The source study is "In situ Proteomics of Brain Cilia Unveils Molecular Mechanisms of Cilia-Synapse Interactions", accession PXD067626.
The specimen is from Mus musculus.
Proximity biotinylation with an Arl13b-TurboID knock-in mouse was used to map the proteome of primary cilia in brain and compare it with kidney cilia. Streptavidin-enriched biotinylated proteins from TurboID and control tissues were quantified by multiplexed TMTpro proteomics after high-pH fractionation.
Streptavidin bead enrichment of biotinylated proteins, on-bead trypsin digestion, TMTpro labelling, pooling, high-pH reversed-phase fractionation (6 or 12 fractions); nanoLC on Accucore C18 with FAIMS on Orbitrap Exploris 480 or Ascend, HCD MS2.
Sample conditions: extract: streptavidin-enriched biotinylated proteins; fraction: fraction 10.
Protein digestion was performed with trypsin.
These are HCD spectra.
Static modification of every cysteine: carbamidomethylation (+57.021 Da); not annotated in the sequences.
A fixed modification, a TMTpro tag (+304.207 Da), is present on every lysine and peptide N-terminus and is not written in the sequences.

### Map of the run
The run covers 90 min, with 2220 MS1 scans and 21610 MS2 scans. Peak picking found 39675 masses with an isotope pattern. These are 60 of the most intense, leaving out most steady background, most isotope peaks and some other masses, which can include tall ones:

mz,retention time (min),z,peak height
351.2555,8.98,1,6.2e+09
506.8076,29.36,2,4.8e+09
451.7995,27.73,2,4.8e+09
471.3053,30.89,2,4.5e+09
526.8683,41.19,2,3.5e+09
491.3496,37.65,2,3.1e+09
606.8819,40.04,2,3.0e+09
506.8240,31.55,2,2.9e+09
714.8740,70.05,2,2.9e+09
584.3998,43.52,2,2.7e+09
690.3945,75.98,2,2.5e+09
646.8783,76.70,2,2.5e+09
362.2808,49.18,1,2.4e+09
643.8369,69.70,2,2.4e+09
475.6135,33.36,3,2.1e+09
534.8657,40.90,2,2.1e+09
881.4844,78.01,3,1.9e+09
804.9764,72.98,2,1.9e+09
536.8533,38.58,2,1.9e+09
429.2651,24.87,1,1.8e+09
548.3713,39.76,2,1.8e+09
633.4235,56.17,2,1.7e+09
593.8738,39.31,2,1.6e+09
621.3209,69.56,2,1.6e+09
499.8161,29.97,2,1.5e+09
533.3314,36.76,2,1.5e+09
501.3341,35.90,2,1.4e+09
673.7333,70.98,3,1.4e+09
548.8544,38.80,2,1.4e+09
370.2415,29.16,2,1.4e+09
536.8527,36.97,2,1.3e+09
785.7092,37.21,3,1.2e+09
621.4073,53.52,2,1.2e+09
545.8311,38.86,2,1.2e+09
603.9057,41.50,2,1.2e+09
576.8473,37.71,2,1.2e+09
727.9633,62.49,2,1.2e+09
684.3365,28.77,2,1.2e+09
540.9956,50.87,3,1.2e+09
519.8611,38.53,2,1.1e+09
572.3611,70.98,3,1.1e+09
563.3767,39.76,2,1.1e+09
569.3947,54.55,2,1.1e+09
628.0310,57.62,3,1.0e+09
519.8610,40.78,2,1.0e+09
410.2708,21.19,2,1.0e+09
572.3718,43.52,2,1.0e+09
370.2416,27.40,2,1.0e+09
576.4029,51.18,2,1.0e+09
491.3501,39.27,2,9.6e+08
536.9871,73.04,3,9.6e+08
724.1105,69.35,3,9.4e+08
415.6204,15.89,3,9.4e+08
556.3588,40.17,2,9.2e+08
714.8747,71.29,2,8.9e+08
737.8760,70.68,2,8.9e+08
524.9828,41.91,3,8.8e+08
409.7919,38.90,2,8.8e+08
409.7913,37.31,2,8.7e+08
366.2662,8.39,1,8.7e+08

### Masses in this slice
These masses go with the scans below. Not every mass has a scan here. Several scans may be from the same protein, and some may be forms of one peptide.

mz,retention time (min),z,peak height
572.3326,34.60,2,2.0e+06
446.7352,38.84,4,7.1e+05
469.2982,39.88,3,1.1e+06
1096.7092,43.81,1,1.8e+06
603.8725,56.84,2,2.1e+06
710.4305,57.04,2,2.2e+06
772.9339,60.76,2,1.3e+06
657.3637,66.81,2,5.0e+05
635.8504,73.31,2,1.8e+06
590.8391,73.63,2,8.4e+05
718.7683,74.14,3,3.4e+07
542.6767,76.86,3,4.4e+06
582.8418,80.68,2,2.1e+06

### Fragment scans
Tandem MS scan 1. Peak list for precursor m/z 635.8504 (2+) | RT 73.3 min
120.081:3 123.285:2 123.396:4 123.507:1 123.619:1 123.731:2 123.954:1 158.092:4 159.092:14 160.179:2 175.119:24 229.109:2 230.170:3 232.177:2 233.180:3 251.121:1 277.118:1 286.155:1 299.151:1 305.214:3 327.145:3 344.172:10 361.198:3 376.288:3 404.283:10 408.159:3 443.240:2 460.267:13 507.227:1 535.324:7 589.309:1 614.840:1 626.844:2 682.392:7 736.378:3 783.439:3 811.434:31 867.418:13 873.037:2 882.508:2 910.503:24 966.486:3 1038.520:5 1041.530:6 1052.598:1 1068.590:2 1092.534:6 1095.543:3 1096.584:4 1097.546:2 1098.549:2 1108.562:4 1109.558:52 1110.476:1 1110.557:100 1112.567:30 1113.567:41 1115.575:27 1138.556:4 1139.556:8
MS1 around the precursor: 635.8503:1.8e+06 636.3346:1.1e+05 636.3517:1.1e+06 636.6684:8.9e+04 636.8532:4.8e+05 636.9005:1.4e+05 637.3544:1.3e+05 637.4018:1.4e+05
Explained peaks:
m/z 811.43: b4
m/z 910.50: b5
m/z 175.12: y1
m/z 159.09: imm. W
m/z 867.42: y6
m/z 460.27: y3
m/z 344.17: y2-NH3
m/z 404.28: b1
m/z 682.39: b3
m/z 535.32: b2
m/z 158.09: y1-NH3
m/z 1096.58: b6
m/z 361.20: y2
m/z 736.38: y5
m/z 120.08: imm. F
m/z 376.29: a1
m/z 408.16: int(MFE)
m/z 783.44: a4
m/z 305.21: intact tag
m/z 626.84: precursor-H2O(2+)
m/z 882.51: a5
m/z 443.24: y3-NH3
m/z 1068.59: a6
m/z 589.31: y4
m/z 507.23: int(MFEV)
m/z 286.16: y4-H2O(2+)
First choice: VMFEVWR
Conf.: 0.99

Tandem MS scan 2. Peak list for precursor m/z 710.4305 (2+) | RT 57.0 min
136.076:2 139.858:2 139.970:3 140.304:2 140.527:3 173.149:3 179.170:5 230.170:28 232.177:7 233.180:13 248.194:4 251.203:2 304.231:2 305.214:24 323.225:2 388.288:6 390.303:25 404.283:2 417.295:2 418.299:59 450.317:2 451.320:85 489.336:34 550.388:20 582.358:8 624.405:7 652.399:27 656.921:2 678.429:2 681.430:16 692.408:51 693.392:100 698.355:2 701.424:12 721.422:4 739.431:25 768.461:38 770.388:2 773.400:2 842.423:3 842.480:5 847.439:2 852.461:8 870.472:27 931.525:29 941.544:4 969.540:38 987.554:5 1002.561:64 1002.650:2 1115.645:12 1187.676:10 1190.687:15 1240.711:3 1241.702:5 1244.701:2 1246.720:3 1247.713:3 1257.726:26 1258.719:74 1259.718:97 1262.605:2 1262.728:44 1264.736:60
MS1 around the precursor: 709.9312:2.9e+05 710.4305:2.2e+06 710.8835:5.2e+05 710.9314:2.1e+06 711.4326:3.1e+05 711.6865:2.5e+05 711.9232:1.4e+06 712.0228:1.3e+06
Explained peaks:
m/z 451.32: y1
m/z 1002.56: y6
m/z 418.30: b1
m/z 969.54: b6
m/z 768.46: y4
m/z 489.34: b2
m/z 931.53: y5
m/z 870.47: b5
m/z 652.40: b3
m/z 390.30: a1
m/z 739.43: b4
m/z 305.21: intact tag
m/z 550.39: y2
m/z 681.43: y3
m/z 701.42: precursor-H2O(2+)
m/z 852.46: b5-H2O
m/z 624.41: a3
m/z 842.48: a5
m/z 941.54: a6
m/z 721.42: b4-H2O
m/z 136.08: imm. Y
First choice: IAYSMVK
Conf.: 0.99

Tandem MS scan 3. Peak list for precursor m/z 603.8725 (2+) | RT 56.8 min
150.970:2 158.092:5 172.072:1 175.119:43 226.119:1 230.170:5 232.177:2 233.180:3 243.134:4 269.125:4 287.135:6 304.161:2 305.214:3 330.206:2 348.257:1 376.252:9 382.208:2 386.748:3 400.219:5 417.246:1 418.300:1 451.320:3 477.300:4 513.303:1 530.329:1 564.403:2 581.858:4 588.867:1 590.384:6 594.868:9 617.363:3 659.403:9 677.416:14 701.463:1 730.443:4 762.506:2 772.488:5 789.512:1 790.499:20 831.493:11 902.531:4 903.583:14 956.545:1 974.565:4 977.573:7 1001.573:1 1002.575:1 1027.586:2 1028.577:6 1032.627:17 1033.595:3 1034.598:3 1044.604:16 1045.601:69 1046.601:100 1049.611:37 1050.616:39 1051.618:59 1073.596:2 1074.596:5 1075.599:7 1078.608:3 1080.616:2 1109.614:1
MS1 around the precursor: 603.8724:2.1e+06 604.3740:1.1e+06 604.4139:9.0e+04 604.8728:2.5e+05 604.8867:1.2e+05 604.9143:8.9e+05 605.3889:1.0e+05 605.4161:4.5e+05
Explained peaks:
m/z 175.12: y1
m/z 790.50: b5
m/z 1032.63: b7
m/z 677.42: b4
m/z 903.58: b6
m/z 831.49: y7
m/z 376.25: b1
m/z 659.40: b4-H2O
m/z 594.87: precursor-H2O(2+)
m/z 590.38: b3
m/z 287.14: y2-NH3
m/z 772.49: b5-H2O
m/z 400.22: y3-NH3
m/z 158.09: y1-NH3
m/z 477.30: b2
m/z 730.44: y6
m/z 617.36: y5
m/z 305.21: intact tag
m/z 762.51: a5
m/z 304.16: y2
m/z 348.26: a1
m/z 417.25: y3
m/z 530.33: y4
m/z 513.30: y4-NH3
First choice: ATLSLLER
Conf.: 0.99

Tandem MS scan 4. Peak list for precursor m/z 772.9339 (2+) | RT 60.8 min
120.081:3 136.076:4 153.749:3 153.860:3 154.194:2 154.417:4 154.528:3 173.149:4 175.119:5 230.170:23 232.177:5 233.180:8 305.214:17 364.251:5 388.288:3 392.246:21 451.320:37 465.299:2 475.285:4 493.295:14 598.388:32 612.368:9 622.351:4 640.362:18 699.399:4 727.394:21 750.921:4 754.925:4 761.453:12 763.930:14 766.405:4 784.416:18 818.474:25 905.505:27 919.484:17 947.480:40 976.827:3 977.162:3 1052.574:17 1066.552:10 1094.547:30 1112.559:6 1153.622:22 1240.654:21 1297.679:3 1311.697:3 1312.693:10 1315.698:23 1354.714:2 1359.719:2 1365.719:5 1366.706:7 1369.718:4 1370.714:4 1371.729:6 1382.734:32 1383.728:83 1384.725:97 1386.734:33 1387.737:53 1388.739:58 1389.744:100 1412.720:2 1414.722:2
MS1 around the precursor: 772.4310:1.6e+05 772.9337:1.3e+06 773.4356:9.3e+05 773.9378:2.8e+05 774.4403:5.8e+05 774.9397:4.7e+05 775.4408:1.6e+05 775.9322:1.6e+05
Explained peaks:
m/z 947.48: b6
m/z 451.32: y1
m/z 598.39: y2
m/z 1094.55: b7
m/z 905.51: y5
m/z 818.47: y4
m/z 1153.62: y7
m/z 392.25: b1
m/z 727.39: b4
m/z 640.36: b3
m/z 784.42: b5
m/z 1052.57: y6
m/z 919.48: a6
m/z 305.21: intact tag
m/z 763.93: precursor-H2O(2+)
m/z 493.30: b2
m/z 761.45: y3
m/z 1066.55: a7
m/z 612.37: a3
m/z 364.25: a1
m/z 475.29: b2-H2O
m/z 766.41: b5-H2O
m/z 136.08: imm. Y
m/z 622.35: b3-H2O
m/z 699.40: a4
m/z 120.08: imm. F
m/z 465.30: a2
First choice: STFSGYFK
Conf.: 0.99

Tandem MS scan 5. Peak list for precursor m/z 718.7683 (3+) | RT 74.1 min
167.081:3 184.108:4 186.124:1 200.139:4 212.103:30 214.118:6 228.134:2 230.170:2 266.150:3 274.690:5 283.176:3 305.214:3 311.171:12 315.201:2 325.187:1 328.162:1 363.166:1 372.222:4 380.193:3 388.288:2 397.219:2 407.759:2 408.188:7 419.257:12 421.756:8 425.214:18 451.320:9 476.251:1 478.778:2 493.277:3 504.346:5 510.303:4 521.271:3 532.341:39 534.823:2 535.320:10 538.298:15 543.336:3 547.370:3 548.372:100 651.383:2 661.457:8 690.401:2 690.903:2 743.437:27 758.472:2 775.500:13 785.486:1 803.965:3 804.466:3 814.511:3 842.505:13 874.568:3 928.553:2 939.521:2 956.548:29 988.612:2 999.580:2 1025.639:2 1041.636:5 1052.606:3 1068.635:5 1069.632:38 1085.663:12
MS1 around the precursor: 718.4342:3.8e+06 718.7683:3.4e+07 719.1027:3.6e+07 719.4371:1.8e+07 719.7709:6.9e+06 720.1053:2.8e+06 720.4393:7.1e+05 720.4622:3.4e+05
Explained peaks:
m/z 548.37: y2
m/z 532.34: b2
m/z 1069.63: b7
m/z 212.10: int(PN)
m/z 956.55: b6
m/z 743.44: b4
m/z 425.21: int(PNVN)
m/z 538.30: int(PNVNL)
m/z 842.51: b5
m/z 775.50: y4
m/z 419.26: b1
m/z 1085.66: y7
m/z 311.17: int(PNV)
m/z 451.32: y1
m/z 661.46: y3
m/z 214.12: int(NV)
m/z 504.35: a2
m/z 1068.64: y7-NH3
m/z 1041.64: a7
m/z 274.69: y2(2+)
m/z 200.14: int(NL-CO)
m/z 184.11: int(PN-CO)
m/z 814.51: a5
m/z 874.57: y5
m/z 305.21: intact tag
m/z 543.34: y7(2+)
m/z 1052.61: b7-NH3
m/z 928.55: a6
m/z 758.47: y4-NH3
m/z 228.13: int(NL)
m/z 939.52: b6-NH3
m/z 534.82: y7-NH3(2+)
m/z 988.61: y6
m/z 186.12: int(NV-CO)
m/z 328.16: int(NVN)
m/z 325.19: int(LPN)
First choice: NLPNVNLPNVNLPK
Conf.: 0.99

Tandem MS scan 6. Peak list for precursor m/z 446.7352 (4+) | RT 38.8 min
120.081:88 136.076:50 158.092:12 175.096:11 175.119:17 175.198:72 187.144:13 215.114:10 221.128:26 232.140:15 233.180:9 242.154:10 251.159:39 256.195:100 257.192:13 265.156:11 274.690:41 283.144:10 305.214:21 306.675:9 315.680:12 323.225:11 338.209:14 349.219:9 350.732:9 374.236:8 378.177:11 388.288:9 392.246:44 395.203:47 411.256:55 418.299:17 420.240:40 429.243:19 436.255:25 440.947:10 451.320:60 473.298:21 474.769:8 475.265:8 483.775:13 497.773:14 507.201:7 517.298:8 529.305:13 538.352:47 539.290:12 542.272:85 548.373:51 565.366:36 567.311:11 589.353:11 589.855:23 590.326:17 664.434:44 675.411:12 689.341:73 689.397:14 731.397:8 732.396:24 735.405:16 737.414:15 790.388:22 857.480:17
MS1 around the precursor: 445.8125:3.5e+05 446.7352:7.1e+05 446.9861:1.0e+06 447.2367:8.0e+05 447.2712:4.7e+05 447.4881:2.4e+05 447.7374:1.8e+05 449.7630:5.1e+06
Explained peaks:
m/z 120.08: imm. F
m/z 542.27: y4
m/z 689.34: y5
m/z 136.08: imm. Y
m/z 395.20: y3
m/z 392.25: b1
m/z 420.24: b5-H2O(2+)
m/z 790.39: y6
m/z 305.21: intact tag
m/z 429.24: b5(2+)
m/z 857.48: b5
m/z 175.12: y1
m/z 232.14: y2
m/z 497.77: b6(2+)
m/z 529.31: b2
m/z 158.09: y1-NH3
m/z 315.68: b3(2+)
m/z 539.29: b7-H2O(2+)
m/z 378.18: y3-NH3
m/z 265.16: b2(2+)
m/z 215.11: y2-NH3
m/z 306.68: b3-H2O(2+)
First choice: SHTLNHTFFYGR
Conf.: 0.99

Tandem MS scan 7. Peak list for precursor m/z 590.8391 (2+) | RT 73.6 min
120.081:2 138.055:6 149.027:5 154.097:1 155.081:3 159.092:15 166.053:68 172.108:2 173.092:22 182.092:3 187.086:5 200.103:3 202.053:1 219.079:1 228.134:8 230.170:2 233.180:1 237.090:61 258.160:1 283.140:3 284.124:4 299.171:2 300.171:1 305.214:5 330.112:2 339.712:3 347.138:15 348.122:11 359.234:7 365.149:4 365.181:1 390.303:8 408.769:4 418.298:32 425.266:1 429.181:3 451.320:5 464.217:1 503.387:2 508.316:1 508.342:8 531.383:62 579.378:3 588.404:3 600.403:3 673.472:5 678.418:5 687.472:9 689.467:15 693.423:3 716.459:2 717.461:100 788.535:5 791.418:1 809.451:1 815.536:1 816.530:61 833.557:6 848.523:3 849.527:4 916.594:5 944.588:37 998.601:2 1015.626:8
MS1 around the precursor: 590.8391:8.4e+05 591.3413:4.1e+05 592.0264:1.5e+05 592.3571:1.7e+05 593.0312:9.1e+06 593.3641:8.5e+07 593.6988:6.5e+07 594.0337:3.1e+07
Explained peaks:
m/z 717.46: b3
m/z 166.05: y1
m/z 531.38: b2
m/z 237.09: y2
m/z 816.53: b4
m/z 944.59: b5
m/z 418.30: b1
m/z 173.09: y2-CH4SO
m/z 689.47: a3
m/z 347.14: y3-H2O
m/z 159.09: imm. W
m/z 348.12: y3-NH3
m/z 228.13: int(VQ)
m/z 390.30: a1
m/z 1015.63: b6
m/z 788.54: a4
m/z 916.59: a5
m/z 305.21: intact tag
m/z 365.15: y3
m/z 200.10: int(QA)
m/z 172.11: int(QA-CO)
m/z 299.17: int(VQA)
m/z 503.39: a2
m/z 998.60: b6-NH3
m/z 300.17: int(LW)
m/z 464.22: y4
m/z 219.08: y2-H2O
First choice: ILWVQAM(+15.99)
Conf.: 0.99

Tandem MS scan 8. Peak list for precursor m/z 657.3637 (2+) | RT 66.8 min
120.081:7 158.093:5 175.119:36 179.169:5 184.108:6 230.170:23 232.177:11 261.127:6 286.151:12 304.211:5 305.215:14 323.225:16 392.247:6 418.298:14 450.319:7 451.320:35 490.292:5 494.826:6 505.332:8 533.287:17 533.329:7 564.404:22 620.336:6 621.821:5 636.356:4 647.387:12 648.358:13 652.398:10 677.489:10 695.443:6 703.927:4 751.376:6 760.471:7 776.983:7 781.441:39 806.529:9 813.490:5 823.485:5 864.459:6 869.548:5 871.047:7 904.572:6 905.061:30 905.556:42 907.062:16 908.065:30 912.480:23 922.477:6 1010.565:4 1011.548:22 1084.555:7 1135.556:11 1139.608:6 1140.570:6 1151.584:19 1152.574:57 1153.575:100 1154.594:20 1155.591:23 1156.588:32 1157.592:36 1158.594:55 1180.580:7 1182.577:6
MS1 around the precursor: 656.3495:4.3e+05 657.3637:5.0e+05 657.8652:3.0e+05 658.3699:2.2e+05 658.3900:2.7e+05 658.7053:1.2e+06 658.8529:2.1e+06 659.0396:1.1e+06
Explained peaks:
m/z 781.44: b4
m/z 175.12: y1
m/z 912.48: b5
m/z 1011.55: b6
m/z 533.29: y4
m/z 305.22: intact tag
m/z 648.36: precursor-H2O(2+)
m/z 286.15: y2-NH3
m/z 652.40: b3
m/z 505.33: b2
m/z 120.08: imm. F
m/z 922.48: y7
m/z 1139.61: b7
m/z 392.25: b1
m/z 158.09: y1-NH3
First choice: SLFEMVQR
Conf.: 0.99

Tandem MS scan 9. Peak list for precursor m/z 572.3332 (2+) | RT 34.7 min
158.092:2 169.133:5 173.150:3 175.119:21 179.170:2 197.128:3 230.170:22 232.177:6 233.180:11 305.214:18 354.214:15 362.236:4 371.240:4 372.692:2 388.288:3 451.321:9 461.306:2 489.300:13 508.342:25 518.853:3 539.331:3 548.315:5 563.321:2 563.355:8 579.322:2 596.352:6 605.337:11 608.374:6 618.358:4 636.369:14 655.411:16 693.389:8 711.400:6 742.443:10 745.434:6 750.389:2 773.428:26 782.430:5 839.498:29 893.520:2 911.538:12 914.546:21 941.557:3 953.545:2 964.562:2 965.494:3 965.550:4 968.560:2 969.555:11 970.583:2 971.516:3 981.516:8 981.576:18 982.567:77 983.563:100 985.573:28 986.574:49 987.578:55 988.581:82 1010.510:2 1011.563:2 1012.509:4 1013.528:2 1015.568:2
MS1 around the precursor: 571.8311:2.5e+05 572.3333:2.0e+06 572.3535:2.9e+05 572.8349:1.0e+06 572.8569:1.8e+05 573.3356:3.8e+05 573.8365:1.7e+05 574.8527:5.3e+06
Explained peaks:
m/z 773.43: b5
m/z 175.12: y1
m/z 305.21: intact tag
m/z 354.21: y3-NH3
m/z 605.34: b3
m/z 969.56: b7
m/z 745.43: a5
m/z 596.35: y6
m/z 548.32: b2
m/z 782.43: y7
m/z 362.24: b1
m/z 371.24: y3
m/z 941.56: a7
m/z 539.33: y5
m/z 158.09: y1-NH3
m/z 579.32: y6-NH3
First choice: GWGPAPVR
Conf.: 0.90

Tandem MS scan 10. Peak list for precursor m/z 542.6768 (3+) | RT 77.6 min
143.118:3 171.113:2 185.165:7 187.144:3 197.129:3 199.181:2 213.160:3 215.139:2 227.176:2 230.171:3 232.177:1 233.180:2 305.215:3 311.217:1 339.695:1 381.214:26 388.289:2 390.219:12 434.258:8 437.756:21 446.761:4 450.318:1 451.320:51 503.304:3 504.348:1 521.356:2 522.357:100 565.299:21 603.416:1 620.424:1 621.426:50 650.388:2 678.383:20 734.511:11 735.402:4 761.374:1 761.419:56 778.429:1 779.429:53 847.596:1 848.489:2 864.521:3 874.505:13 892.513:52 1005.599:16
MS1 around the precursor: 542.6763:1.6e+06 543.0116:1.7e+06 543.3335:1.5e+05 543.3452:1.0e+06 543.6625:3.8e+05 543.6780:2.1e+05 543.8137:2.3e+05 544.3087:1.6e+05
Explained peaks:
m/z 522.36: y2
m/z 761.42: b4-H2O
m/z 779.43: b4
m/z 892.51: b5
m/z 451.32: y1
m/z 621.43: y3
m/z 565.30: b2
m/z 678.38: b3
m/z 1005.60: b6
m/z 874.51: b5-H2O
m/z 734.51: y4
m/z 434.26: b1
m/z 185.17: int(LV-CO)
m/z 143.12: int(VA-CO)
m/z 213.16: int(LV)
m/z 864.52: a5
m/z 187.14: int(IT-CO)
m/z 197.13: int(IT-H2O)
m/z 305.22: intact tag
m/z 171.11: int(VA)
m/z 215.14: int(IT)
m/z 199.18: int(LL-CO)
m/z 650.39: a3
m/z 227.18: int(LL)
m/z 311.22: y3(2+)
m/z 847.60: y5
m/z 504.35: y2-H2O
m/z 603.42: y3-H2O
First choice: EMITLLVAK
Conf.: 0.99

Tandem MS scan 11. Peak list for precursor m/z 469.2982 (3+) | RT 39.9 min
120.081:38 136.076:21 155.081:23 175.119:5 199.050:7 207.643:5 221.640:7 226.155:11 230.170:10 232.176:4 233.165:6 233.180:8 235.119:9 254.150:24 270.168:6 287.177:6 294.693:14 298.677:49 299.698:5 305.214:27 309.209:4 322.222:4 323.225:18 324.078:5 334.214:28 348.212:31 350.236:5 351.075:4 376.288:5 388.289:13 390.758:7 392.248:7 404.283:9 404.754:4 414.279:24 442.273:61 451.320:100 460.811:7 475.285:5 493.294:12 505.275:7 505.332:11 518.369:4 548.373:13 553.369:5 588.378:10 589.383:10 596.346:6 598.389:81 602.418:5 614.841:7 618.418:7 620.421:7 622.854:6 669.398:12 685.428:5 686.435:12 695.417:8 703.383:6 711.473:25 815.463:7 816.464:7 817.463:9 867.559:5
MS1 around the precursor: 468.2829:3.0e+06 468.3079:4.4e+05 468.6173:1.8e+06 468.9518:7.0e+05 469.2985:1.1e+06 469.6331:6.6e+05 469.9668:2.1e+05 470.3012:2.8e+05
Explained peaks:
m/z 451.32: y1
m/z 598.39: y2
m/z 442.27: b1
m/z 298.68: b3(2+)
m/z 120.08: imm. F
m/z 348.21: b4(2+)
m/z 305.21: intact tag
m/z 711.47: y3
m/z 254.15: int(PGV)
m/z 414.28: a1
m/z 155.08: int(PG)
m/z 695.42: b4
m/z 221.64: b1(2+)
m/z 596.35: b3
m/z 270.17: b2(2+)
m/z 299.70: y2(2+)
m/z 867.56: y5
m/z 404.75: b5(2+)
First choice: HPGVIFK
Conf.: 0.98

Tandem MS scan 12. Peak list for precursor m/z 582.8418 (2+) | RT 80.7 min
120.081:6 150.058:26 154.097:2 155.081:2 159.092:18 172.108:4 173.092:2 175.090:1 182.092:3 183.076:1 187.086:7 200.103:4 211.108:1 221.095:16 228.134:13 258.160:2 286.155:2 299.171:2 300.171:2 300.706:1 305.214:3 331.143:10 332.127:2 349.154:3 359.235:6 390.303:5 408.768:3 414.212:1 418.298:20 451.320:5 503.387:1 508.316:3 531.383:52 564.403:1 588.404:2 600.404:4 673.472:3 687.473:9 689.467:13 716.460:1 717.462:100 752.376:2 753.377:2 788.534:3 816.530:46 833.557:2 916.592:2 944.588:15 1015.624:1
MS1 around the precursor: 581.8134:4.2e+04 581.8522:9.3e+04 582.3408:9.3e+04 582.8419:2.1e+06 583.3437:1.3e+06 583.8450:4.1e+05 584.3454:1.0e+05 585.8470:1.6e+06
Compared with scan 7, this peptide measures about 15.99 Da lighter. The peaks in common include scan 7's b1, b2, b3, b4, b5 and b6. Shifted by that mass: scan 7's y1 to 150.06, y2 to 221.10, y3 to 349.15.
Explained peaks:
m/z 717.46: b3
m/z 531.38: b2
m/z 816.53: b4
m/z 150.06: y1
m/z 418.30: b1
m/z 159.09: imm. W
m/z 221.10: y2
m/z 944.59: b5
m/z 689.47: a3
m/z 228.13: int(VQ)
m/z 331.14: y3-H2O
m/z 390.30: a1
m/z 200.10: int(QA)
m/z 172.11: int(QA-CO)
m/z 788.53: a4
m/z 349.15: y3
m/z 305.21: intact tag
m/z 300.17: int(LW)
m/z 258.16: int(WV-CO)
m/z 332.13: y3-NH3
m/z 916.59: a5
m/z 286.16: int(WV)
m/z 299.17: int(VQA)
m/z 414.21: int(WVQ)
m/z 1015.62: b6
m/z 503.39: a2
First choice: ILWVQAM
Conf.: 0.99

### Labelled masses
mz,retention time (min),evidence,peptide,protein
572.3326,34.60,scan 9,GWGPAPVR,Zfyve1
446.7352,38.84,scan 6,SHTLNHTFFYGR,Zfyve1
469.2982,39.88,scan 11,HPGVIFK,Zfyve1
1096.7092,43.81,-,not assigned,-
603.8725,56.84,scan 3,ATLSLLER,Cadps (or a close relative)
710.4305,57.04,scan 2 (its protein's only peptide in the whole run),IAYSMVK,Spg7 (rests on one peptide)
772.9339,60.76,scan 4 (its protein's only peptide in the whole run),STFSGYFK,Gsn (rests on one peptide)
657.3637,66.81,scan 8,SLFEMVQR,Cadps
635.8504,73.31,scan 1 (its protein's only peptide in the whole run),VMFEVWR,Ncbp1 (rests on one peptide)
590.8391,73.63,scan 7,ILWVQAM(+15.99),Cadps (or a close relative)
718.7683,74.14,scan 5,NLPNVNLPNVNLPK,Cadps
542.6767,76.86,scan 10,EMITLLVAK,Cadps
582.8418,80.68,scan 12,ILWVQAM,Cadps (or a close relative)

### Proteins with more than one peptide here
- Scans 3, 5, 7, 8, 10 and 12: 5 peptides of Calcium-dependent secretion activator 1 (Cadps, Q80TJ1). These scans cover residues 611-617, 682-689, 814-821, 1016-1029 and 1178-1186 of its 1355 residues. 2 of the peptides could also come from a close relative.
- Scans 6, 9 and 11: 3 peptides of Zinc finger FYVE domain-containing protein 1 (Zfyve1, Q810J8). These scans cover residues 194-205, 392-398 and 642-649 of its 777 residues.